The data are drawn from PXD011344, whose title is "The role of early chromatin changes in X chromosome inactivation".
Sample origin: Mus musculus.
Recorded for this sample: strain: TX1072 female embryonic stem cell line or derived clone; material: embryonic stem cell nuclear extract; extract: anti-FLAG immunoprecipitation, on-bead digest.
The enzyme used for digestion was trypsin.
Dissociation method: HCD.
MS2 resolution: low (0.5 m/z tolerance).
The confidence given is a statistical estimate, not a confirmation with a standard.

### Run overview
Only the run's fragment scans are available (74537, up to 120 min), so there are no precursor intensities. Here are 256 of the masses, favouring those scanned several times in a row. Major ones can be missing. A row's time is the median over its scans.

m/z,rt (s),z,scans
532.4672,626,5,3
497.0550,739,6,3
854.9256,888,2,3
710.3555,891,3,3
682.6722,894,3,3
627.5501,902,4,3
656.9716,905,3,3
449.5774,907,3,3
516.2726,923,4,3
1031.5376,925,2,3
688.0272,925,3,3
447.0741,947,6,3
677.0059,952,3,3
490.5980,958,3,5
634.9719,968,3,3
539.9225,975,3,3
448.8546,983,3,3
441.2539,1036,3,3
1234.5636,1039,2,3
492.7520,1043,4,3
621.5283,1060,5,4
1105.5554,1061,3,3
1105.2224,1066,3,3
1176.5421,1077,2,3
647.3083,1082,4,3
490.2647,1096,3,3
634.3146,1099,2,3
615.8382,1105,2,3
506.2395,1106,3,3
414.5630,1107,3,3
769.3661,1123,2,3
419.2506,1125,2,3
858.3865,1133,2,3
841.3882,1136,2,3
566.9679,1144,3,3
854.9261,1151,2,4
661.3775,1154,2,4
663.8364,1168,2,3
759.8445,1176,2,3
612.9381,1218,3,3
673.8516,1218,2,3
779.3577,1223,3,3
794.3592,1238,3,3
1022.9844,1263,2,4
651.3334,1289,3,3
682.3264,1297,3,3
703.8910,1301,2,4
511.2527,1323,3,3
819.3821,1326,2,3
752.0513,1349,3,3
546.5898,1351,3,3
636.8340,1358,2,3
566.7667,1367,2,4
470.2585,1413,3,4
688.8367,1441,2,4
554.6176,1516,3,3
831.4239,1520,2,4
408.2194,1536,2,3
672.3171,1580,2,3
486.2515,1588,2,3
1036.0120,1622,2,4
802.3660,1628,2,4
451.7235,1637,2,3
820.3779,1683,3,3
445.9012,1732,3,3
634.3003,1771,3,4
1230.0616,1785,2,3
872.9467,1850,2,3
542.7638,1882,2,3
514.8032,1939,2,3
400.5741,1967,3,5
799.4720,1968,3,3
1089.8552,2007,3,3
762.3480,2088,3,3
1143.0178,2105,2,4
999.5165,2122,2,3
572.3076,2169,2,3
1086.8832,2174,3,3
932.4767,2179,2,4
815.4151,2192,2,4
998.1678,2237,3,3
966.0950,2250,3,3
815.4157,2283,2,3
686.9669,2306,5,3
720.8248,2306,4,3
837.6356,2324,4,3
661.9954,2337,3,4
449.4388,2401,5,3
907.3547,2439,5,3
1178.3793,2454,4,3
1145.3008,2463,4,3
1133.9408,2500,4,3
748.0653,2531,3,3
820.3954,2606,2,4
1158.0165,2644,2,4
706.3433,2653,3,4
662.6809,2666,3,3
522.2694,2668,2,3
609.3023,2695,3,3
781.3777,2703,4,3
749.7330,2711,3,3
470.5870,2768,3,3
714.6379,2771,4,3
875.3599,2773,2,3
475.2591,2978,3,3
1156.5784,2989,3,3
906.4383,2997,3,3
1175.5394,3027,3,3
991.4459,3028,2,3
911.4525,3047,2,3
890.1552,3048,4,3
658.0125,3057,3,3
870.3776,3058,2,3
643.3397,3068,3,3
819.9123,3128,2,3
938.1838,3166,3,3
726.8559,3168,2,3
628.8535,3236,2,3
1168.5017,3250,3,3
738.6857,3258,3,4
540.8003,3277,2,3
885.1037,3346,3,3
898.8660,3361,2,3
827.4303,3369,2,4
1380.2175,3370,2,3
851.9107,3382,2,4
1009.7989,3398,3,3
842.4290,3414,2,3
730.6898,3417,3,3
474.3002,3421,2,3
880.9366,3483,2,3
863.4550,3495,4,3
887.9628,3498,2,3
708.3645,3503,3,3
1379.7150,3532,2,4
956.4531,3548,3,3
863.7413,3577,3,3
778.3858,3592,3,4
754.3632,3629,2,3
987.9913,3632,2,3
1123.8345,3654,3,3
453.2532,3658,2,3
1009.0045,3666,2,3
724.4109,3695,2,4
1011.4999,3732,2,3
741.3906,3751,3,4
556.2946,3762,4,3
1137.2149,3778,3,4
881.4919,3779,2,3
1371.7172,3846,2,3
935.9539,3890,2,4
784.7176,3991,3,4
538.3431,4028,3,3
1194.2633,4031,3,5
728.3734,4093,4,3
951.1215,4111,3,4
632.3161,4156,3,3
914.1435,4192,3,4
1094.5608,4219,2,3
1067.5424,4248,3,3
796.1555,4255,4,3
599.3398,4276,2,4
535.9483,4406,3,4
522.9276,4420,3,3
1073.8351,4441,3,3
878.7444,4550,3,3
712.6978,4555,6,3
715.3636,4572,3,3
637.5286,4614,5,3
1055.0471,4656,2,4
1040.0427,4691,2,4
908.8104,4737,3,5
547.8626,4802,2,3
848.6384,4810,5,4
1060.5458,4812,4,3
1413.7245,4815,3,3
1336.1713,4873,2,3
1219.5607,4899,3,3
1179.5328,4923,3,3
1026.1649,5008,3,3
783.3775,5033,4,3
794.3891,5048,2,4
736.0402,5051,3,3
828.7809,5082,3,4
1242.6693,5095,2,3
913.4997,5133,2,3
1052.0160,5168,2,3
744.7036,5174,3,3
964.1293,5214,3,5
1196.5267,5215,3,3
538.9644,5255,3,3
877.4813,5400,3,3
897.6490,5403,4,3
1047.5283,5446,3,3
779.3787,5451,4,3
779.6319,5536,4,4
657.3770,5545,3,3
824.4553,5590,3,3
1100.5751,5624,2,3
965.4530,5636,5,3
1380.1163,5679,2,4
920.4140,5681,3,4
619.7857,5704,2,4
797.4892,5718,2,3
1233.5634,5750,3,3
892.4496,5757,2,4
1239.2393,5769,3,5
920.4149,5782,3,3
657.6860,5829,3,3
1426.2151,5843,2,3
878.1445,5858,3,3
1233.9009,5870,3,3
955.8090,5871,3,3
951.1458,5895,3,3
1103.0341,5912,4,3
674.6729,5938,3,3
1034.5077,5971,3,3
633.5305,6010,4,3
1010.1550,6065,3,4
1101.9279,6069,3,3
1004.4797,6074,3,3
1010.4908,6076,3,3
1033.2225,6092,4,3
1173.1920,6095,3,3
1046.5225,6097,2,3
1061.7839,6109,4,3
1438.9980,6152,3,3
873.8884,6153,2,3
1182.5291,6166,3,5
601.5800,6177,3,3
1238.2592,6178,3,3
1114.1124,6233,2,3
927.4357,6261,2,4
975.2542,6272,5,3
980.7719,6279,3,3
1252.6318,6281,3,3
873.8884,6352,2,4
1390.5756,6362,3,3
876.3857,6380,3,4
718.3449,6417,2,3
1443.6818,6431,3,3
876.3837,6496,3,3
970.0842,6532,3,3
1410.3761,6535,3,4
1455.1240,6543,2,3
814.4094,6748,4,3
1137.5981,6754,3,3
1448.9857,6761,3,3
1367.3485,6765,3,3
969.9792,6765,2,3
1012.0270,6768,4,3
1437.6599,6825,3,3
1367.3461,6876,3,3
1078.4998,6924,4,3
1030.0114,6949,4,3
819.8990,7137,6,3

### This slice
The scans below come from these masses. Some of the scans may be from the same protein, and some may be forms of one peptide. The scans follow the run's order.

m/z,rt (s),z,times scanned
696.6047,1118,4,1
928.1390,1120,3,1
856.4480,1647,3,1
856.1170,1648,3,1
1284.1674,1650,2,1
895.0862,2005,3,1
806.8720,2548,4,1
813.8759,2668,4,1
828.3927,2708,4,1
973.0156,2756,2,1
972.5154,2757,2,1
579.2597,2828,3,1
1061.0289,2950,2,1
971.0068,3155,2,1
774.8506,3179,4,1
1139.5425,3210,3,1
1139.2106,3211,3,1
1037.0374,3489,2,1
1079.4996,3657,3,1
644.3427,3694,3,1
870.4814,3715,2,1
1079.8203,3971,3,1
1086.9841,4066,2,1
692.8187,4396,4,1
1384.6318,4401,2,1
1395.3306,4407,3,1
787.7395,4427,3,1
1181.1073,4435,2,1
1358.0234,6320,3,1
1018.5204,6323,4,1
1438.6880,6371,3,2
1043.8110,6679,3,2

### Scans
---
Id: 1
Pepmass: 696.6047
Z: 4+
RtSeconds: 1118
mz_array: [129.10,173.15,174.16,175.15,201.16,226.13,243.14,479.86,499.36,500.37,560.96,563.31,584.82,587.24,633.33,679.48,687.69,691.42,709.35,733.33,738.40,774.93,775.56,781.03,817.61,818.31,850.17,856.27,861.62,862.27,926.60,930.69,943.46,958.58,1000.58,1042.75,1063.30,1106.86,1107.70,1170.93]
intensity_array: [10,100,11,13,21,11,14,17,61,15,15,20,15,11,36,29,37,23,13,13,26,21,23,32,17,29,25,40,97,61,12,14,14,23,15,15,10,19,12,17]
Ion assignments: 175.15 = y1 +R | 499.36 = y4 +PNL | 926.60 = y8 | 560.96 = y10++ +PP | 930.69 = y16++ | 1063.30 = y19++ +GAH | 709.35 = y19+++ | 1106.86 = y20++ +S | 738.40 = y20+++ | 1170.93 = y21++ +Q | 781.03 = y21+++ | 861.62 = y23+++ +NQ | 201.16 = b2 +SI | 774.93 = b14++ | 173.15 = a2 | 500.37 = y4 isotope
Sequence: SINQQSGAHVELQRNPPPNTDPNLR with an M+1 precursor
How sure: fairly high, 85%
Next best: something else (very low, 15%)
From: Far upstream element (FUSE) binding protein 3 (Fubp3, Q3TIX6)

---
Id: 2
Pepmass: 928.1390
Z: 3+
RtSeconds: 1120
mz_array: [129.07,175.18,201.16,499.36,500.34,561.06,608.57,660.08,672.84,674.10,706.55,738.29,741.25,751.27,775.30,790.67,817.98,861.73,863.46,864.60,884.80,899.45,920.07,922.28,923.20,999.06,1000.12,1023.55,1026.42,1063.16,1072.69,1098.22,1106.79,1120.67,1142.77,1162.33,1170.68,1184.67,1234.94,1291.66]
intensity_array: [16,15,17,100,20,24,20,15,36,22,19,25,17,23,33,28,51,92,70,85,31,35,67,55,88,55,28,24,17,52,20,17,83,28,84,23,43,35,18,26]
Ion assignments: 175.18 = y1 +R | 499.36 = y4 +PNL | 1023.55 = y9 | 1120.67 = y10 +P | 561.06 = y10++ | 999.06 = y17++ | 1063.16 = y19++ +GA | 1106.79 = y20++ +S | 738.29 = y20+++ | 1170.68 = y21++ +Q | 1234.94 = y22++ +Q | 1291.66 = y23++ +N | 861.73 = y23+++ | 899.45 = y24+++ +I | 201.16 = b2 +SI | 775.30 = b14++ | 1142.77 = b21++ | 920.07 = b17-H2O++ | 751.27 = y13-H2O++ or y13-NH3++ | 922.28 = prec-H2O+++ | 500.34 = y4 isotope
Sequence: SINQQSGAHVELQRNPPPNTDPNLR
How sure: fairly high, 90%
From: Far upstream element (FUSE) binding protein 3 (Fubp3, Q3TIX6)

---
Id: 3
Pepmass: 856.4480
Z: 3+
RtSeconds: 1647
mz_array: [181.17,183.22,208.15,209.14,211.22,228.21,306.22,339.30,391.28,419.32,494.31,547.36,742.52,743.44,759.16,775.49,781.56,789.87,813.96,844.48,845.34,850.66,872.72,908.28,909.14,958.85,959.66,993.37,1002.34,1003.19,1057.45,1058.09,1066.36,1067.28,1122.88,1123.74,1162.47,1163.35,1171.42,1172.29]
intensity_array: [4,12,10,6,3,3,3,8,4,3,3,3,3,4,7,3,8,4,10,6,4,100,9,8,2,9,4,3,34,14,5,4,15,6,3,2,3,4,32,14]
Ion assignments: 494.31 = y4 | 872.72 = y16++ | 908.28 = y17++ +A | 958.85 = y18++ +T | 1002.34 = y19++ +S | 1066.36 = y20++ +Q | 1122.88 = y21++ +I | 1171.42 = y22++ +P | 781.56 = y22+++ | 208.15 = b2-H2O | 306.22 = b3-NH3 | 419.32 = b4-NH3 | 547.36 = b5-NH3
Sequence: QPPIQSTAGAVPVRNEKGEISMEK with an M+1 precursor
How sure: very low, 25%
Next best: QPPIQSTAGAVPVRN[Deamidated]EKGEISMEK (very low, 10%); something else (medium, 65%)
From: Microfibrillar-associated protein 1A (Mfap1a, C0HKD8), if the peptide is right

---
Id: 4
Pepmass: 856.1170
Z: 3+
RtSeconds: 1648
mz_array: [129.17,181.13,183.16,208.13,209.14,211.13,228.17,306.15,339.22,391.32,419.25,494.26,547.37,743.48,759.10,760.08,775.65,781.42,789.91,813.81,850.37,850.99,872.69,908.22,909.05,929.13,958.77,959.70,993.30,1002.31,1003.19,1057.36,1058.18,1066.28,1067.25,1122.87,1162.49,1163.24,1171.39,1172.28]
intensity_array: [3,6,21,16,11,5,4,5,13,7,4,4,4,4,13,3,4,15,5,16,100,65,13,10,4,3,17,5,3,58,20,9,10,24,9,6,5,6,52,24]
Ion assignments: 494.26 = y4 | 872.69 = y16++ | 908.22 = y17++ +A | 958.77 = y18++ +T | 1002.31 = y19++ +S | 1066.28 = y20++ +Q | 1122.87 = y21++ +I | 1171.39 = y22++ +P | 781.42 = y22+++ | 813.81 = y23+++ +P | 129.17 = y1-H2O | 208.13 = b2-H2O | 306.15 = b3-NH3 | 419.25 = b4-NH3 | 547.37 = b5-NH3 | 759.10 = y13++ or b15++ | 1057.36 = y20-H2O++ or y20-NH3++ | 850.37 = prec-H2O+++
Sequence: QPPIQSTAGAVPVRNEKGEISMEK
How sure: fairly high, 90%
From: Microfibrillar-associated protein 1A (Mfap1a, C0HKD8)

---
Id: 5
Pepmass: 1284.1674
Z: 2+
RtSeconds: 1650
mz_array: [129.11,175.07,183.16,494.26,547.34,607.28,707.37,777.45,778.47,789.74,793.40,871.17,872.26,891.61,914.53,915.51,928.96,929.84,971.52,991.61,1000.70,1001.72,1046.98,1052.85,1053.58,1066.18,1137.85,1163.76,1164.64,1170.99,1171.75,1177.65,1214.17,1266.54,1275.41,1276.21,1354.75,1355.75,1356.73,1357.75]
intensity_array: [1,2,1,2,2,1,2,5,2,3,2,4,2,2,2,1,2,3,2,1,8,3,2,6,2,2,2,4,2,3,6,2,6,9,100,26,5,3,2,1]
Ion assignments: 494.26 = y4 | 793.40 = y7 +GEI | 1170.99 = y22++ | 547.34 = b5-NH3
Sequence: QPPIQSTAGAVPVRNEKGEISMEK with an M+1 precursor
How sure: fairly high, 85%
Next best: something else (very low, 15%)
From: Microfibrillar-associated protein 1A (Mfap1a, C0HKD8)

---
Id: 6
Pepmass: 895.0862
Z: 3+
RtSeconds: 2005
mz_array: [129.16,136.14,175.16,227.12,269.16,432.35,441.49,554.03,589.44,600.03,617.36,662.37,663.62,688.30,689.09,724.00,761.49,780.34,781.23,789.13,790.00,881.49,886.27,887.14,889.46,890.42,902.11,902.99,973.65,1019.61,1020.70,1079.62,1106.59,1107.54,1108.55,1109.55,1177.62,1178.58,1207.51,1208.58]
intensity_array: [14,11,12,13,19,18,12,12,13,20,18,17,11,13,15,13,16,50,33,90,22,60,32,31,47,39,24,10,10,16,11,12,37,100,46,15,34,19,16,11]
Ion assignments: 175.16 = y1 +R | 432.35 = y3 +KE | 662.37 = y5 +TE | 761.49 = y6 +V | 1019.61 = y8 +EE | 1106.59 = y9 +S | 554.03 = y9++ | 1177.62 = y10 +A | 789.13 = y14++ | 902.11 = y16++ +PE | 617.36 = b5 | 780.34 = b6 +Y | 881.49 = b7 +T | 441.49 = b7++ | 1107.54 = b9 +PE | 688.30 = b12++ +PNG | 227.12 = b2-NH3 | 129.16 = a1 | 1079.62 = a9 | 589.44 = y10++ or a5 | 889.46 = prec-H2O+++ | 136.14 = immonium Y | 1020.70 = y8 isotope | 1108.55 = b9 isotope | 1178.58 = y10 isotope
Sequence: RSEMLYTPEPNGMASEEVTEKER
How sure: high, 99%
From: Pleckstrin homology domain containing, family A member 5 (Plekha5, E9Q6H8)

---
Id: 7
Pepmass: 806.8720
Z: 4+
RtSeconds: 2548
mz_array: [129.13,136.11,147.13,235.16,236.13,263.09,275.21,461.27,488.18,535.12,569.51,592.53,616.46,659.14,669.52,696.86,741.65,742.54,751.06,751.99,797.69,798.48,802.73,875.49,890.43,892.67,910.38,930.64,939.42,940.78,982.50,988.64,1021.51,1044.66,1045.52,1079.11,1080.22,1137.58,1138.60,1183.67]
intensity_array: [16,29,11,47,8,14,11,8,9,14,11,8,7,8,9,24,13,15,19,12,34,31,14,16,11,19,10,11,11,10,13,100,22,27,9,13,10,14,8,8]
Ion assignments: 147.13 = y1 +K | 275.21 = y2 +K | 939.42 = y7 | 1183.67 = y9 +DE | 592.53 = y9++ | 930.64 = y15++ | 1044.66 = y17++ +PM | 696.86 = y17+++ | 263.09 = b2 +YV | 1137.58 = b10 | 569.51 = b10++ | 892.67 = b16++ | 1021.51 = b18++ +EE | 1079.11 = b19++ +D | 129.13 = y1-H2O | 235.16 = a2 | 875.49 = a8 | 535.12 = b5 or y4 | 136.11 = immonium Y | 1138.60 = b10 isotope
Sequence: YVSGKRPDYAPMESSDEEDEEFQFIKK
How sure: fairly high, 90%
From: Microfibrillar-associated protein 1A (Mfap1a, C0HKD8)

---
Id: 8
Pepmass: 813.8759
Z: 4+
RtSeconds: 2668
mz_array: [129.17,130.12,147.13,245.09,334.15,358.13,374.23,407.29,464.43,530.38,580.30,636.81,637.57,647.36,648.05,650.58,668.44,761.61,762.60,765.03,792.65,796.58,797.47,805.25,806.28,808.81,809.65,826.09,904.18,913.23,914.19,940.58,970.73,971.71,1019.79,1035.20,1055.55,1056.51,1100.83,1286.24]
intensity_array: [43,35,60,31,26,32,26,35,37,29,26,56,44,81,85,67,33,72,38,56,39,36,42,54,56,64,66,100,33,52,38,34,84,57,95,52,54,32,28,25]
Ion assignments: 147.13 = y1 +K | 407.29 = y3 +FI | 940.58 = y7 | 1055.55 = y8 +D | 530.38 = b9++ | 761.61 = b13++ | 826.09 = b14++ +E | 580.30 = b15+++ +S | 913.23 = b16++ +S | 970.73 = b17++ +D | 1035.20 = b18++ +E | 1286.24 = b22++ | 129.17 = a1 or y1-H2O | 647.36 = b11++ or b17+++ | 809.65 = prec-H2O++++ | 1056.51 = y8 isotope
Sequence: RYVSGKRPDYAPMESSDEEDEEFQFIK
How sure: high, 99%
From: Microfibrillar-associated protein 1A (Mfap1a, C0HKD8)

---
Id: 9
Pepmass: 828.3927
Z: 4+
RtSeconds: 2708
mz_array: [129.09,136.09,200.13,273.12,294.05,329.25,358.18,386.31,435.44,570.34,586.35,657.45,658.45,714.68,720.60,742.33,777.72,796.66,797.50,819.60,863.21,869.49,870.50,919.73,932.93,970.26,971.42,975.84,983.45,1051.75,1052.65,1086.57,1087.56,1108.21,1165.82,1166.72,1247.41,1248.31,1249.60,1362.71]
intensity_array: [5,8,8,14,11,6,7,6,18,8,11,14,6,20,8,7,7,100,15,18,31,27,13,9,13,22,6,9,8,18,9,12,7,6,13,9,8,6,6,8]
Ion assignments: 586.35 = y5 | 329.25 = y6++ +A | 869.49 = y8 +PD | 435.44 = y8++ | 983.45 = y9 +N | 863.21 = y16++ | 919.73 = y17++ +I | 970.26 = y18++ +T | 1051.75 = y19++ +Y | 1108.21 = y20++ +L | 1165.82 = y21++ +D | 777.72 = y21+++ | 1247.41 = y22++ +Y | 975.84 = y26+++ | 273.12 = b3 +ASN | 386.31 = b4 +L | 1362.71 = b25++ | 358.18 = a4 | 657.45 = y6 or y12++ | 136.09 = immonium Y | 870.50 = y8 isotope
Sequence: ASNLENSTYDLYTIPKDADSQNPDAPEGKR with an M+1 precursor
How sure: fairly high, 85%
Next best: something else (very low, 15%)
From: Coatomer subunit alpha (Copa, Q8CIE6)

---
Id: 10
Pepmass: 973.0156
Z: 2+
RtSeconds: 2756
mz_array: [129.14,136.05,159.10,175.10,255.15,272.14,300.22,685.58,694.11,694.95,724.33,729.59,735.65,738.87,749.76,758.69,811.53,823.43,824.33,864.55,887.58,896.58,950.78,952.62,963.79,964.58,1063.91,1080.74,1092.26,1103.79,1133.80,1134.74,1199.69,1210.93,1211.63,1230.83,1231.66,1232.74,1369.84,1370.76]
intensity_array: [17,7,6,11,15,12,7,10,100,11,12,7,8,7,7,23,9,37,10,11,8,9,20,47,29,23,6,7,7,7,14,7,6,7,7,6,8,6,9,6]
Ion assignments: 175.10 = y1 +R | 864.55 = y7 | 1133.80 = y10 +GVI | 694.11 = y12++ +PR | 758.69 = y13++ +E | 823.43 = y14++ +E | 887.58 = y15++ +E | 300.22 = b3 +GLE | 811.53 = b7 | 1080.74 = b10 +GVI | 255.15 = y2-NH3 | 1369.84 = y12-NH3 | 272.14 = y2 or a3 | 963.79 = prec-H2O++ | 136.05 = immonium Y | 1134.74 = y10 isotope | 1370.76 = y12-NH3 isotope
Sequence: GLEEEPRGVISYQTLPR with an M+1 precursor
How sure: high, 99%
From: Pleckstrin homology domain containing, family A member 5 (Plekha5, E9Q6H8)

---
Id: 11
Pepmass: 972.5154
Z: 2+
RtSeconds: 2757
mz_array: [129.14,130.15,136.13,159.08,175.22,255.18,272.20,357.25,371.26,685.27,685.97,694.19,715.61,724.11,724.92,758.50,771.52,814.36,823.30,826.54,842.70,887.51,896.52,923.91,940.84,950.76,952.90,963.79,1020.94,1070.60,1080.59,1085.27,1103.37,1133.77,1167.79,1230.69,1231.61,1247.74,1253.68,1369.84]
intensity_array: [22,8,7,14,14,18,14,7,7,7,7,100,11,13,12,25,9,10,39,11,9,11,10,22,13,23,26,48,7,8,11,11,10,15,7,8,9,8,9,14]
Ion assignments: 175.22 = y1 +R | 1133.77 = y10 | 694.19 = y12++ +PR | 758.50 = y13++ +E | 823.30 = y14++ +E | 887.51 = y15++ +E | 1080.59 = b10 | 1167.79 = b11 +S | 255.18 = y2-NH3 | 1369.84 = y12-NH3 | 272.20 = y2 or a3 | 963.79 = prec-H2O++ | 136.13 = immonium Y
Sequence: GLEEEPRGVISYQTLPR
How sure: high, 99%
From: Pleckstrin homology domain containing, family A member 5 (Plekha5, E9Q6H8)

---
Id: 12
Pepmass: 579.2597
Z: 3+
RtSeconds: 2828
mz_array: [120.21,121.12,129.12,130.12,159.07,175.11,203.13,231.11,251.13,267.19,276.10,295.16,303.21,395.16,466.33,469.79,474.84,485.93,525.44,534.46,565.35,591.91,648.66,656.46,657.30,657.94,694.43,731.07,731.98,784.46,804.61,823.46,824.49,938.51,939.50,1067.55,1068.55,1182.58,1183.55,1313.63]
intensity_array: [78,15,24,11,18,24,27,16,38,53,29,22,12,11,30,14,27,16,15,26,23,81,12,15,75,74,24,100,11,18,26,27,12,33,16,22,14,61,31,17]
Ion assignments: 175.11 = y1 +R | 303.21 = y2 +K | 466.33 = y3 +Y | 565.35 = y4 +V | 694.43 = y5 +E | 823.46 = y6 +E | 938.51 = y7 +D | 469.79 = y7++ | 1067.55 = y8 +E | 534.46 = y8++ | 1182.58 = y9 +D | 591.91 = y9++ | 1313.63 = y10 +M | 657.30 = y10++ | 731.07 = y11++ +F | 804.61 = y12++ +F | 129.12 = b2 +GA | 276.10 = b3 +F | 525.44 = y8-H2O++ | 395.16 = y9+++ or a4 | 120.21 = immonium F | 824.49 = y6 isotope | 939.50 = y7 isotope | 1068.55 = y8 isotope | 1183.55 = y9 isotope
Sequence: GAFFMDEDEEVYKR
How sure: high, 99%
From: Microfibrillar-associated protein 1A (Mfap1a, C0HKD8)

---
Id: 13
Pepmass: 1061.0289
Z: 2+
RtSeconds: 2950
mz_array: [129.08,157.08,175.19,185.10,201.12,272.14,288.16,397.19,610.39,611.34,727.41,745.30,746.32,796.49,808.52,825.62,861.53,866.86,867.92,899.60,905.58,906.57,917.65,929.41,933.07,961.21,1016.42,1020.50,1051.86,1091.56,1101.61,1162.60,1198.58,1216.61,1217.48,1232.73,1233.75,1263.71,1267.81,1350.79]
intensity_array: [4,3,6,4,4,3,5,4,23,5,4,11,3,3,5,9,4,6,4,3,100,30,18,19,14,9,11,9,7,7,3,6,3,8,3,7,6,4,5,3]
Ion assignments: 175.19 = y1 +R | 610.39 = y5 | 808.52 = y7 +PT | 905.58 = y8 +P | 1020.50 = y9 +D | 1091.56 = y10 +A | 1162.60 = y11 +A | 1263.71 = y12 +T | 1350.79 = y13 +S | 825.62 = y16++ +PDS | 917.65 = y18++ +PS | 961.21 = y19++ +S | 201.12 = b2 +SL | 1101.61 = b12 | 1216.61 = b13 +D | 157.08 = y1-H2O | 1198.58 = b13-H2O | 611.34 = y5 isotope | 906.57 = y8 isotope | 1217.48 = b13 isotope
Sequence: SLSPSPDSSTAADPPTPPQLR
How sure: high, 99%
From: Pleckstrin homology domain containing, family A member 5 (Plekha5, E9Q6H8)

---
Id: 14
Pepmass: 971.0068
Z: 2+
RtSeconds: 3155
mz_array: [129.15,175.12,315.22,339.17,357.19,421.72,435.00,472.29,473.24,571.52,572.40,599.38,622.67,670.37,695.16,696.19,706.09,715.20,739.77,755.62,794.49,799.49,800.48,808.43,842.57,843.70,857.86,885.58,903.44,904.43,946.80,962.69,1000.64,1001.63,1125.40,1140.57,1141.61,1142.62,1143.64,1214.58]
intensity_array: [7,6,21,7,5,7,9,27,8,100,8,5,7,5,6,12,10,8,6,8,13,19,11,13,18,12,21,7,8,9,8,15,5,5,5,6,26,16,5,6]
Ion assignments: 175.12 = y1 +R | 472.29 = y4 +SPL | 842.57 = y7 +VRD | 1141.61 = y10 +PSD | 571.52 = y10++ | 357.19 = b4 | 339.17 = b4-H2O | 473.24 = y4 isotope | 843.70 = y7 isotope | 1142.62 = y10 isotope
Sequence: GLSVLGASDPSDVRDSPLR
How sure: fairly high, 90%
From: Pleckstrin homology domain containing, family A member 5 (Plekha5, E9Q6H8)

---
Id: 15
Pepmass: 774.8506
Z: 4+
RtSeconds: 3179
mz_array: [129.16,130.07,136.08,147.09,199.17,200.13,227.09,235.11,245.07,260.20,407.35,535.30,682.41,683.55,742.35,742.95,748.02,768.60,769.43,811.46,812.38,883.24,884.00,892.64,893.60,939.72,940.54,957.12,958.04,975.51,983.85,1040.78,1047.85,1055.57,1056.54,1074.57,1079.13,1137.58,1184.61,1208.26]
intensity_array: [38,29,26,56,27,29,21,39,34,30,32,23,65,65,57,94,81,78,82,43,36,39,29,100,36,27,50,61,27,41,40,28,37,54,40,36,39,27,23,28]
Against scan 7, the neutral mass is about 128.09 Da lighter. The peaks in common include that scan's b10, b16++, b19++ and y1. Shifted by that mass, divided by the ion's charge: that scan's b18++ to 957.12 (b17++ here), y7 to 811.46 (y6 here), y9 to 1055.57 (y8 here).
Ion assignments: 147.09 = y1 +K | 260.20 = y2 +I | 407.35 = y3 +F | 682.41 = y5 +FQ | 811.46 = y6 +E | 940.54 = y7 +E | 1055.57 = y8 +D | 1184.61 = y9 +E | 1137.58 = b10 | 683.55 = b12++ +PM | 748.02 = b13++ +E | 892.64 = b16++ +SSD | 957.12 = b17++ +E | 1079.13 = b19++ +ED | 1208.26 = b21++ +EE | 129.16 = y1-H2O | 235.11 = a2 | 535.30 = y4 or b5 | 939.72 = y24-H2O+++ or y24-NH3+++ | 136.08 = immonium Y | 1056.54 = y8 isotope
Sequence: YVSGKRPDYAPMESSDEEDEEFQFIK
How sure: high, 99%
From: Microfibrillar-associated protein 1A (Mfap1a, C0HKD8)

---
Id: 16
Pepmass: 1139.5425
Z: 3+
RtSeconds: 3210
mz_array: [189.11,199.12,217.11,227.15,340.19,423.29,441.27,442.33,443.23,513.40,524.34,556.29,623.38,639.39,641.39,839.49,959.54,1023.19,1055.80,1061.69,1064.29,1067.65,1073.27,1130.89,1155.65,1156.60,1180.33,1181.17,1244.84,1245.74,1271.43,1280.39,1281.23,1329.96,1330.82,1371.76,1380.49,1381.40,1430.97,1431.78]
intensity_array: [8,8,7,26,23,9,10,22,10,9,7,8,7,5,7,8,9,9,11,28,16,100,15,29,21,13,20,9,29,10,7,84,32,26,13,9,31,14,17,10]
Ion assignments: 442.33 = y4 | 513.40 = y5 +A | 959.54 = y9 | 1155.65 = y11 +PV | 1371.76 = y13 +SE | 1130.89 = y21++ | 1280.39 = y24++ +AEV | 1329.96 = y25++ +V | 1380.49 = y26++ +T | 1430.97 = y27++ +T | 217.11 = b2 +SE | 556.29 = b5 +PEL | 199.12 = b2-H2O | 639.39 = b6-H2O | 839.49 = b8-H2O | 189.11 = a2 | 1180.33 = b22++ or y22++
Sequence: SEPELTTVAEVDESN[Deamidated]GEEKSEPVSETEAPVVK
How sure: low, 50%
Next best: SEPELTTVAEVDESNGEEKSEPVSETEAPVVK with an M+1 precursor (very low, 30%); something else (very low, 20%)
From: Pleckstrin homology domain containing, family A member 5 (Plekha5, E9Q6H8), if the peptide is right

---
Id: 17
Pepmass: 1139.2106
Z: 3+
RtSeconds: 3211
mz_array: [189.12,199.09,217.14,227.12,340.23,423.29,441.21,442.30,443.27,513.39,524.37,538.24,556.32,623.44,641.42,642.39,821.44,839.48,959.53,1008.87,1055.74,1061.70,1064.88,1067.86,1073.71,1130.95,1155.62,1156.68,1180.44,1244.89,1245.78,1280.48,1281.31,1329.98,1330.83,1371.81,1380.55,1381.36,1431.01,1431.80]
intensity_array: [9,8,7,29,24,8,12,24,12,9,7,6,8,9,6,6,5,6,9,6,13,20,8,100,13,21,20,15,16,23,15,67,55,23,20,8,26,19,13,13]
Ion assignments: 442.30 = y4 | 513.39 = y5 +A | 959.53 = y9 | 1155.62 = y11 +PV | 1371.81 = y13 +SE | 1008.87 = y19++ | 1180.44 = y22++ +VDE | 1244.89 = y23++ +E | 1280.48 = y24++ +A | 1329.98 = y25++ +V | 1380.55 = y26++ +T | 1431.01 = y27++ +T | 217.14 = b2 +SE | 556.32 = b5 +PEL | 199.09 = b2-H2O | 538.24 = b5-H2O | 839.48 = b8-H2O | 189.12 = a2 | 1130.95 = b21++ or y21++
Sequence: SEPELTTVAEVDESNGEEKSEPVSETEAPVVK
How sure: high, 99%
From: Pleckstrin homology domain containing, family A member 5 (Plekha5, E9Q6H8)

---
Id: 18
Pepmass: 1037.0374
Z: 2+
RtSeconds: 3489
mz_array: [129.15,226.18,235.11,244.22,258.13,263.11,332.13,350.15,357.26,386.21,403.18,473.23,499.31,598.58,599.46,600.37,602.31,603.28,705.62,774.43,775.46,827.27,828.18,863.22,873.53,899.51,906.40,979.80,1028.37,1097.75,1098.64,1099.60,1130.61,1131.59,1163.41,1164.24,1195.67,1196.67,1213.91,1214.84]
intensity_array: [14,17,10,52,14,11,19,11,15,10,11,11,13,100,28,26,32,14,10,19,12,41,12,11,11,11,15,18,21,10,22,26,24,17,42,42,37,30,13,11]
Ion assignments: 244.22 = y2 +PK | 357.26 = y3 +L | 1097.75 = y9 | 827.27 = y14++ | 979.80 = y17++ +FSA | 263.11 = b2 +DF | 350.15 = b3 +S | 129.15 = y1-H2O | 226.18 = y2-H2O | 1195.67 = y10-NH3 | 332.13 = b3-H2O | 403.18 = b4-H2O | 235.11 = a2 | 1028.37 = prec-H2O++ | 1196.67 = y10-NH3 isotope
Sequence: DFSAPTLEDHFNKTILPK
How sure: fairly high, 90%
From: Microfibrillar-associated protein 1A (Mfap1a, C0HKD8)

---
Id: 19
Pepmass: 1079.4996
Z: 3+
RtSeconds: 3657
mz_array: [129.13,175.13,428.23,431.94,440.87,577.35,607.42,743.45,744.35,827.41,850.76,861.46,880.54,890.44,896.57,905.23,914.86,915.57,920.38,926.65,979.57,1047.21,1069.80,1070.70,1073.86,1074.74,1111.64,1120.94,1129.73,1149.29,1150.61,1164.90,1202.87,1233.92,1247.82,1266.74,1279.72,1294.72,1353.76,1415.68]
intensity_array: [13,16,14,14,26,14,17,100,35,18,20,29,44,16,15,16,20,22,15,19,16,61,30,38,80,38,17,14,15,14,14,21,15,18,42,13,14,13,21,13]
Ion assignments: 175.13 = y1 +R | 428.23 = y4 +PVG | 743.45 = y7 +PMS | 880.54 = y8 +H | 440.87 = y8++ | 979.57 = y9 +V | 607.42 = y11++ +YA | 1415.68 = y13 +SD | 827.41 = b7 | 1070.70 = b9 +NE | 1129.73 = b20++ | 1247.82 = b22++ +VH | 1073.86 = prec-H2O+++ | 744.35 = y7 isotope
Sequence: ERPISMINEASNYNMASDYAVHPMSPVGR
How sure: fairly high, 90%
From: Pleckstrin homology domain containing, family A member 5 (Plekha5, E9Q6H8)

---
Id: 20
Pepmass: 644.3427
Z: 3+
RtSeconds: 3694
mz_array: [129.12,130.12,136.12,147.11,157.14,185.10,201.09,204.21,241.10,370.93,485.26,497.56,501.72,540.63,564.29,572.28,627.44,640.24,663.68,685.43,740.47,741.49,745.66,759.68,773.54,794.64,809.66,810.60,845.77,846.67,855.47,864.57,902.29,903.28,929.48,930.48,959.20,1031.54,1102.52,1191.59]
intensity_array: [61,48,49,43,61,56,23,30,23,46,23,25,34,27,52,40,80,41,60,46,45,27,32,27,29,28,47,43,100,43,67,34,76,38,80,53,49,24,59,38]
Ion assignments: 147.11 = y1 +K | 204.21 = y2 +G | 627.44 = y6 | 740.47 = y7 +I | 370.93 = y7++ | 855.47 = y8 +D | 501.72 = y9++ +F | 572.28 = b4 | 685.43 = b5 +L | 929.48 = b7 +ED | 1191.59 = b9 +FD | 759.68 = b12++ +IGR | 864.57 = b14++ +PL | 129.12 = a1 or y1-H2O | 741.49 = y7 isotope | 930.48 = b7 isotope
Sequence: RQWTLEDFDIGRPLGK
How sure: high, 99%
From: Aurora kinase A (Aurka, P97477)

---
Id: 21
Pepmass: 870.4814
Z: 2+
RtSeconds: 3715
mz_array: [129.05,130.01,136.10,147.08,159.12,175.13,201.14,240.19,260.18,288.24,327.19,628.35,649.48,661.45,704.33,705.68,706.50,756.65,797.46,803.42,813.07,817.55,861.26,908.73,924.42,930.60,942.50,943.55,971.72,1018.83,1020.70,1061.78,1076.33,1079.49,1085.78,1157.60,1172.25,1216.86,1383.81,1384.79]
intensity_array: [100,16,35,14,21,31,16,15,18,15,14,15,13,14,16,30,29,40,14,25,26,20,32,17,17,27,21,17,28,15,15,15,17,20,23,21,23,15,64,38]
Ion assignments: 147.08 = y1 +K | 260.18 = y2 +L | 704.33 = y7 | 817.55 = y8 +L | 930.60 = y9 +L | 1157.60 = y11 +NL | 1383.81 = y13 +PE | 756.65 = y14++ +K | 813.07 = y15++ +I | 797.46 = b15++ | 129.05 = y1-H2O | 1018.83 = b9-H2O | 201.14 = a2 | 861.26 = prec-H2O++ | 1384.79 = y13 isotope
Sequence: DIKPENLLLGSNGELK
How sure: high, 99%
From: Aurora kinase A (Aurka, P97477)

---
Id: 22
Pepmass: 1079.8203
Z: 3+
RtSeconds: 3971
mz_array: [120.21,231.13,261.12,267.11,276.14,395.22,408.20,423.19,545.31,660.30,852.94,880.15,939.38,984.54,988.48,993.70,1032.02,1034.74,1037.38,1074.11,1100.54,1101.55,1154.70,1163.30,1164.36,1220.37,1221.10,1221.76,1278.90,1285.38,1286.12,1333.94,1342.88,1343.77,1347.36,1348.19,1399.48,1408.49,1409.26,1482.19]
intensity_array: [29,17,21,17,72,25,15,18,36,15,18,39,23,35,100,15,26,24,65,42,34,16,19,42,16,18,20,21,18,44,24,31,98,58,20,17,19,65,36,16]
Relative to scan 12, this peptide measures about 1501.68 Da heavier. The peaks in common include scan 12's b3. Shifted by that mass, divided by the ion's charge: that scan's y7++ to 1220.37 (y20++ here), y8++ to 1285.38 (y21++ here), y9++ to 1342.88 (y22++ here), y10++ to 1408.49 (y23++ here).
Ion assignments: 261.12 = y2 +NK | 408.20 = y3 +F | 545.31 = y4 +H | 660.30 = y5 +D | 1100.54 = y9 | 984.54 = y16++ | 1163.30 = y19++ +EEV | 1220.37 = y20++ +D | 1285.38 = y21++ +E | 1342.88 = y22++ +D | 1408.49 = y23++ +M | 939.38 = y23+++ | 988.48 = y24+++ +F | 1037.38 = y25+++ +F | 276.14 = b3 +GAF | 423.19 = b4 +F | 1347.36 = b23++ | 395.22 = y6++ or a4 | 1399.48 = y23-H2O++ or y23-NH3++ | 1074.11 = prec-H2O+++ | 120.21 = immonium F | 1101.55 = y9 isotope
Sequence: GAFFMDEDEEVYKRDFSAPTLEDHFNK
How sure: high, 99%
From: Microfibrillar-associated protein 1A (Mfap1a, C0HKD8)

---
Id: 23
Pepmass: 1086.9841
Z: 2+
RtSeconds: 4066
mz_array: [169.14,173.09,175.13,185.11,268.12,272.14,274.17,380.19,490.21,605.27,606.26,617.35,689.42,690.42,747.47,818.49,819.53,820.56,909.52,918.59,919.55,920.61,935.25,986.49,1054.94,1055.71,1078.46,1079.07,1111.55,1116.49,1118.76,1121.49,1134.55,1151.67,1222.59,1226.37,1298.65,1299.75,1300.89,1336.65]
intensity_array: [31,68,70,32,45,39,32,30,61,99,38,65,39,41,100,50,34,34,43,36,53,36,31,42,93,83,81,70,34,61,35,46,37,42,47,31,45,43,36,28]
Ion assignments: 175.13 = y1 +R | 617.35 = y4 +WQQ | 909.52 = y6 +YE | 1336.65 = y9 +WQL | 490.21 = b4 | 605.27 = b5 +D | 606.26 = b5 isotope
Sequence: SMRDDTMWQLYEWQQR
How sure: fairly high, 90%
From: Pleckstrin homology domain containing, family A member 5 (Plekha5, E9Q6H8)

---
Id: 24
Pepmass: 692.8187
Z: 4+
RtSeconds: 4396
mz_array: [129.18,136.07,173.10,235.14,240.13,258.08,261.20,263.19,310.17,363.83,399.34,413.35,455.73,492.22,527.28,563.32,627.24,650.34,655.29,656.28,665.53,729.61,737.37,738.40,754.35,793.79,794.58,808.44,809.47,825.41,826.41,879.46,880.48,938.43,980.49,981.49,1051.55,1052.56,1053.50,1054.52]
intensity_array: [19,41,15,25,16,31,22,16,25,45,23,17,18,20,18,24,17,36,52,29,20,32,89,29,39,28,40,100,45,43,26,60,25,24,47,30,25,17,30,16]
Ion assignments: 563.32 = y5 | 650.34 = y6 +S | 737.37 = y7 +S | 808.44 = y8 +A | 879.46 = y9 +A | 980.49 = y10 +T | 1051.55 = y11 +A | 258.08 = b2 +EK | 729.61 = b12++ | 793.79 = b13++ +E | 129.18 = y1-H2O | 240.13 = b2-H2O | 136.07 = immonium Y | 738.40 = y7 isotope | 809.47 = y8 isotope | 880.48 = y9 isotope | 981.49 = y10 isotope | 1052.56 = y11 isotope
Sequence: EKLC[Dioxidation]YVALDFENEMATAASSSSLEK
How sure: medium, 75%
Next best: EKLCYVALDFENEM[Dioxidation]ATAASSSSLEK (very low, 10%); something else (very low, 15%)
From: Actin, alpha cardiac muscle 1 (Actc1, P68033) (or a close relative)

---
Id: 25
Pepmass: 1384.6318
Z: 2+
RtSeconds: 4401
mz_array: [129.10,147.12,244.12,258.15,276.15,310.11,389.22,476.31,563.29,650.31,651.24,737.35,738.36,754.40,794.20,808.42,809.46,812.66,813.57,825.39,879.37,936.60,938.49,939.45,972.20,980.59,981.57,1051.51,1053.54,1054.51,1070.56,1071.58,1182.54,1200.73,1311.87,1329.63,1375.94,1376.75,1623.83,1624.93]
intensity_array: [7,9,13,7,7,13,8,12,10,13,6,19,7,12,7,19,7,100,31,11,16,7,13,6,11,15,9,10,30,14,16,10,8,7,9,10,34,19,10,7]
Ion assignments: 147.12 = y1 +K | 276.15 = y2 +E | 389.22 = y3 +L | 476.31 = y4 +S | 563.29 = y5 +S | 650.31 = y6 +S | 737.35 = y7 +S | 808.42 = y8 +A | 879.37 = y9 +A | 980.59 = y10 +T | 1051.51 = y11 +A | 1182.54 = y12 +M | 129.10 = y1-H2O | 1375.94 = prec-H2O++ | 738.36 = y7 isotope | 809.46 = y8 isotope | 981.57 = y10 isotope
Sequence: EKLC[Dioxidation]YVALDFENEMATAASSSSLEK
How sure: medium, 70%
Next best: something else (very low, 30%)
From: Actin, alpha cardiac muscle 1 (Actc1, P68033) (or a close relative), if the peptide is right

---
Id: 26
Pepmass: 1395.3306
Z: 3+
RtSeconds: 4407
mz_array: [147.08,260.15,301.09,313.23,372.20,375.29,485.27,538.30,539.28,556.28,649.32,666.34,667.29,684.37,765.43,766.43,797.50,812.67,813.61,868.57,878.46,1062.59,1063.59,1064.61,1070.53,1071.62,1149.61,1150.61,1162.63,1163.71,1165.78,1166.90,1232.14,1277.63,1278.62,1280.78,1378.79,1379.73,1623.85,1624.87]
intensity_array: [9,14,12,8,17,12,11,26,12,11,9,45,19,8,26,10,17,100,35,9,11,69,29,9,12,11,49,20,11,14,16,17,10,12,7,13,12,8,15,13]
Ion assignments: 147.08 = y1 +K | 260.15 = y2 +L | 375.29 = y3 +D | 538.30 = y4 +Y | 666.34 = y5 +Q | 765.43 = y6 +V | 878.46 = y7 +L | 1062.59 = y9 +PS | 1149.61 = y10 +S | 1277.63 = y11 +Q | 1378.79 = y12 +T | 1623.85 = y15 +GST | 812.67 = y15++ | 301.09 = b3 +TAQ | 372.20 = b4 +A | 485.27 = b5 +L | 556.28 = b6 +A | 684.37 = b7 +Q | 797.50 = b8 +L | 868.57 = b9 +A | 1280.78 = b25++ | 649.32 = y5-NH3 | 667.29 = y5 isotope | 766.43 = y6 isotope | 1063.59 = y9 isotope | 1150.61 = y10 isotope | 1278.62 = y11 isotope | 1379.73 = y12 isotope | 1624.87 = y15 isotope
Sequence: TAQALAQLAAQHSQSGSTTTSSWDMGSTTQSPSLVQYDLK with an M+1 precursor
How sure: very low, 35%
Next best: TAQALAQLAAQHSQ[Deamidated]SGSTTTSSWDMGSTTQSPSLVQYDLK (very low, 20%); TAQALAQLAAQ[Deamidated]HSQSGSTTTSSWDMGSTTQSPSLVQYDLK (very low, 20%); TAQALAQLAAQHSQSGSTTTSSWDMGSTTQ[Deamidated]SPSLVQYDLK (very low, 10%); something else (very low, 15%)
From: Ubiquitin-associated protein 2-like (Ubap2l, Q80X50), if the peptide is right

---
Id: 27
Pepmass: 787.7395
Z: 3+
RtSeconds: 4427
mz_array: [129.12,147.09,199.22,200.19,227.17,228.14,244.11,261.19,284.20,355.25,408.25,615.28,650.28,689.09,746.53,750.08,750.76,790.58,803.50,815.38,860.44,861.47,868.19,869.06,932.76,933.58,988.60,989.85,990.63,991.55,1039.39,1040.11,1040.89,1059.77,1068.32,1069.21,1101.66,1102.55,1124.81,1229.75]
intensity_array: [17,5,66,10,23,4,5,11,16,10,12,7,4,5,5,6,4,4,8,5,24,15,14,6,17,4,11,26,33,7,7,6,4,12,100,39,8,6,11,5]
Ion assignments: 147.09 = y1 +K | 261.19 = y2 +N | 408.25 = y3 +F | 803.50 = y7 | 860.44 = y8 +G | 988.60 = y9 +K | 1101.66 = y10 +L | 1229.75 = y11 +Q | 615.28 = y11++ | 689.09 = y12++ +F | 746.53 = y13++ +D | 868.19 = y15++ +NE | 932.76 = y16++ +E | 989.85 = y17++ +D | 1039.39 = y18++ +V | 1068.32 = y19++ +G | 1124.81 = y20++ +I | 750.08 = y20+++ | 227.17 = b2 +II | 284.20 = b3 +G | 129.12 = y1-H2O | 244.11 = y2-NH3 | 199.22 = a2 | 355.25 = a4 | 861.47 = y8 isotope | 1102.55 = y10 isotope
Sequence: IIGVDENEDFQLKGPANIFNK
How sure: fairly high, 95%
From: LINE-1 retrotransposable element ORF1 protein (O08905)

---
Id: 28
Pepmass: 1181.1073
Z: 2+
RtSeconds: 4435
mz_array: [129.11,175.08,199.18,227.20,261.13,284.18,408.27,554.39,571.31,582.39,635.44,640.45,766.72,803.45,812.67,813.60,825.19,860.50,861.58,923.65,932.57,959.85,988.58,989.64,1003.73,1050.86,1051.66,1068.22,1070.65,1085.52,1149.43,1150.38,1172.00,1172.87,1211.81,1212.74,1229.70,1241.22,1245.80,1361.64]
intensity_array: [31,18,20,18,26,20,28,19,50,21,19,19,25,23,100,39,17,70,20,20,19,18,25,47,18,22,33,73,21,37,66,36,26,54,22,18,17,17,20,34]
Same neutral mass as scan 27, at another charge and at about the same time. Recurring here: scan 27's y2, y3, y7, y8, y9, y11, y16++ and y19++.
Ion assignments: 261.13 = y2 +NK | 408.27 = y3 +F | 635.44 = y5 +NI | 803.45 = y7 +PA | 860.50 = y8 +G | 988.58 = y9 +K | 1229.70 = y11 +QL | 932.57 = y16++ | 1068.22 = y19++ +GVD | 227.20 = b2 +II | 284.18 = b3 +G | 129.11 = y1-H2O | 923.65 = y16-H2O++ | 199.18 = a2 | 1172.00 = prec-H2O++ | 861.58 = y8 isotope
Sequence: IIGVDENEDFQLKGPANIFNK
How sure: fairly high, 95%
From: LINE-1 retrotransposable element ORF1 protein (O08905)

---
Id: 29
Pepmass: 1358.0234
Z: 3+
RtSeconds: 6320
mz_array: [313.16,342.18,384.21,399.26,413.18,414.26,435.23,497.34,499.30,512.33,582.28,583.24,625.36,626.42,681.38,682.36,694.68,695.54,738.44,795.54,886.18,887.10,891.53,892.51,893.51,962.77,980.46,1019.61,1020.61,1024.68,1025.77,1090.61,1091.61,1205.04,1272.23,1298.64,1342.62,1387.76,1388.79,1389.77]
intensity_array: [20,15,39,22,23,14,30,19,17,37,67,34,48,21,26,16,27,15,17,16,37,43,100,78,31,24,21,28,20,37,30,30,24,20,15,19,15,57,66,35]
Ion assignments: 435.23 = y4 | 582.28 = y5 +F | 681.38 = y6 +V | 891.53 = y8 +PL | 1019.61 = y9 +Q | 1090.61 = y10 +A | 1387.76 = y13 +PSL | 694.68 = y13++ | 886.18 = y17++ | 1388.79 = y26++ | 342.18 = b3 +IDL | 413.18 = b4 +A | 512.33 = b5 +V | 625.36 = b6 +L | 738.44 = b7 +L | 795.54 = b8 +G | 1024.68 = b10 +KT | 980.46 = b19++ | 1342.62 = b26++ | 583.24 = y5 isotope | 626.42 = b6 isotope | 1020.61 = y9 isotope | 1025.77 = b10 isotope | 1091.61 = y10 isotope
Sequence: IDLAVLLGKTPSSMENDSSNLDPSQAPSLAQPLVFSNSK with an M+1 precursor
How sure: medium, 75%
Next best: IDLAVLLGKTPSSMENDSSNLDPSQAPSLAQ[Deamidated]PLVFSNSK (very low, 5%); IDLAVLLGKTPSSMEN[Deamidated]DSSNLDPSQAPSLAQPLVFSNSK (very low, 5%); something else (very low, 15%)
From: Ubiquitin-associated protein 2-like (Ubap2l, Q80X50)

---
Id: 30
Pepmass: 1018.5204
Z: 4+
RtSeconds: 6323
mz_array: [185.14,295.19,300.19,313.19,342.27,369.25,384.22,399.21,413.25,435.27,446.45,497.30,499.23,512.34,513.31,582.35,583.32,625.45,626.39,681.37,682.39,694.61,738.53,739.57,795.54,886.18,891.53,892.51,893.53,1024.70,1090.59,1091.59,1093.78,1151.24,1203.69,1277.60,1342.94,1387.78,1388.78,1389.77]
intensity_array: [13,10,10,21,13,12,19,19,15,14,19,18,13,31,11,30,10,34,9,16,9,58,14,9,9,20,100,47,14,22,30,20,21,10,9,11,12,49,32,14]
Ion assignments: 435.27 = y4 | 582.35 = y5 +F | 681.37 = y6 +V | 891.53 = y8 +PL | 446.45 = y8++ | 1090.59 = y10 +AQ | 1203.69 = y11 +L | 1387.78 = y13 +PS | 694.61 = y13++ | 886.18 = y17++ | 342.27 = b3 +IDL | 413.25 = b4 +A | 512.34 = b5 +V | 625.45 = b6 +L | 313.19 = b6++ | 738.53 = b7 +L | 795.54 = b8 +G | 1024.70 = b10 +KT | 1151.24 = b22++ | 1342.94 = b26++ | 1093.78 = b21++ or a11 | 513.31 = b5 isotope | 583.32 = y5 isotope | 626.39 = b6 isotope | 682.39 = y6 isotope | 739.57 = b7 isotope | 892.51 = y8 isotope | 1091.59 = y10 isotope
Sequence: IDLAVLLGKTPSSMENDSSNLDPSQAPSLAQPLVFSNSK
How sure: fairly high, 90%
From: Ubiquitin-associated protein 2-like (Ubap2l, Q80X50)

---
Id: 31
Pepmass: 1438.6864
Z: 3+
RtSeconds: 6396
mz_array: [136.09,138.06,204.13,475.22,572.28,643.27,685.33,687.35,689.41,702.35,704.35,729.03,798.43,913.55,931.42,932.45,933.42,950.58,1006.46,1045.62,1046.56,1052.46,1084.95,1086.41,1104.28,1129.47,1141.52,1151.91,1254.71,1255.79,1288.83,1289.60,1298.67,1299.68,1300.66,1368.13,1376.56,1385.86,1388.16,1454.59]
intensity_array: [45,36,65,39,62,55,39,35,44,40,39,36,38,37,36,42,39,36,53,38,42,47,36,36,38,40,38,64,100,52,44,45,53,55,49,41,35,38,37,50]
Ion assignments: no assignments
Sequence: no confident match

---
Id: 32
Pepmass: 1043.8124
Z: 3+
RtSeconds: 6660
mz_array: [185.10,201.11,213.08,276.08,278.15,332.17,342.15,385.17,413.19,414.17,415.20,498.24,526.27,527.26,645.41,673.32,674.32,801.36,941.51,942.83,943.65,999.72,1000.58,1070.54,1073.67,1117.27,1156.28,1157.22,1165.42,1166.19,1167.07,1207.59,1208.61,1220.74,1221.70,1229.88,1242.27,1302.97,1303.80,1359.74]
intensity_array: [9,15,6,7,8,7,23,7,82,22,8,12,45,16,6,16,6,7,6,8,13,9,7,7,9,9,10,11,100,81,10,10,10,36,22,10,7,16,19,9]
Ion assignments: no assignments
Sequence: no peptide assigned

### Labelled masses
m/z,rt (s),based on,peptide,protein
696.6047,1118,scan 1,SINQQSGAHVELQRNPPPNTDPNLR with an M+1 precursor,Fubp3
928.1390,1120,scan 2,SINQQSGAHVELQRNPPPNTDPNLR,Fubp3
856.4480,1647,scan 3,QPPIQSTAGAVPVRNEKGEISMEK with an M+1 precursor (only a guess),"Mfap1a, if the peptide is right"
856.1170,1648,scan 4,QPPIQSTAGAVPVRNEKGEISMEK,Mfap1a
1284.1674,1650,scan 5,QPPIQSTAGAVPVRNEKGEISMEK with an M+1 precursor,Mfap1a
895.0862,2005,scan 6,RSEMLYTPEPNGMASEEVTEKER,Plekha5
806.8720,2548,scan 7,YVSGKRPDYAPMESSDEEDEEFQFIKK,Mfap1a
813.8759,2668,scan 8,RYVSGKRPDYAPMESSDEEDEEFQFIK,Mfap1a
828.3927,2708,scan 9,ASNLENSTYDLYTIPKDADSQNPDAPEGKR with an M+1 precursor,Copa
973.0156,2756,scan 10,GLEEEPRGVISYQTLPR with an M+1 precursor,Plekha5
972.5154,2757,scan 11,GLEEEPRGVISYQTLPR,Plekha5
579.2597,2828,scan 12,GAFFMDEDEEVYKR,Mfap1a
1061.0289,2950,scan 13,SLSPSPDSSTAADPPTPPQLR,Plekha5
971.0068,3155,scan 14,GLSVLGASDPSDVRDSPLR,Plekha5
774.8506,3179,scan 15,YVSGKRPDYAPMESSDEEDEEFQFIK,Mfap1a
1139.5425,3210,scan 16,SEPELTTVAEVDESN[Deamidated]GEEKSEPVSETEAPVVK (uncertain),"Plekha5, if the peptide is right"
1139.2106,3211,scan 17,SEPELTTVAEVDESNGEEKSEPVSETEAPVVK,Plekha5
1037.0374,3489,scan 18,DFSAPTLEDHFNKTILPK,Mfap1a
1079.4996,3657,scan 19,ERPISMINEASNYNMASDYAVHPMSPVGR,Plekha5
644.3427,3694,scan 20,RQWTLEDFDIGRPLGK,Aurka
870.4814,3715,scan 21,DIKPENLLLGSNGELK,Aurka
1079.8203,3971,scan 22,GAFFMDEDEEVYKRDFSAPTLEDHFNK,Mfap1a
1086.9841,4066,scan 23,SMRDDTMWQLYEWQQR,Plekha5
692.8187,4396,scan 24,EKLC[Dioxidation]YVALDFENEMATAASSSSLEK (site uncertain),Actc1 (or a close relative)
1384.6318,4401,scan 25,EKLC[Dioxidation]YVALDFENEMATAASSSSLEK (uncertain),"Actc1 (or a close relative), if the peptide is right"
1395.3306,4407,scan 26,TAQALAQLAAQHSQSGSTTTSSWDMGSTTQSPSLVQYDLK with an M+1 precursor (only a guess),"Ubap2l, if the peptide is right"
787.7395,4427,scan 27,IIGVDENEDFQLKGPANIFNK,LINE-1 retrotransposable element ORF1 protein (O08905)
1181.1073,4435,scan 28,IIGVDENEDFQLKGPANIFNK,LINE-1 retrotransposable element ORF1 protein (O08905)
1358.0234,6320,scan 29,IDLAVLLGKTPSSMENDSSNLDPSQAPSLAQPLVFSNSK with an M+1 precursor (modification uncertain),Ubap2l
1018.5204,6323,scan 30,IDLAVLLGKTPSSMENDSSNLDPSQAPSLAQPLVFSNSK,Ubap2l
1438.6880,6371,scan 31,unassigned,-
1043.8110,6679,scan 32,unassigned,-

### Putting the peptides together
- Scans 4, 5, 7, 8, 12, 15, 18 and 22: 7 peptides of Microfibrillar-associated protein 1A (Mfap1a, C0HKD8). These scans cover residues 10-33, 38-65 and 345-376 of its 439 residues. Scan 3 may belong here too.
- Scans 6, 10, 11, 13, 14, 17, 19 and 23: 7 peptides of Pleckstrin homology domain containing, family A member 5 (Plekha5, E9Q6H8). These scans cover residues 117-145, 432-448, 500-515, 975-1006, 1088-1106, 1159-1181 and 1241-1261 of its 1269 residues. Scan 16 may belong here too.
- Scans 20 and 21: 2 peptides of Aurora kinase A (Aurka, P97477). These scans cover residues 117-132 and 247-262 of its 395 residues.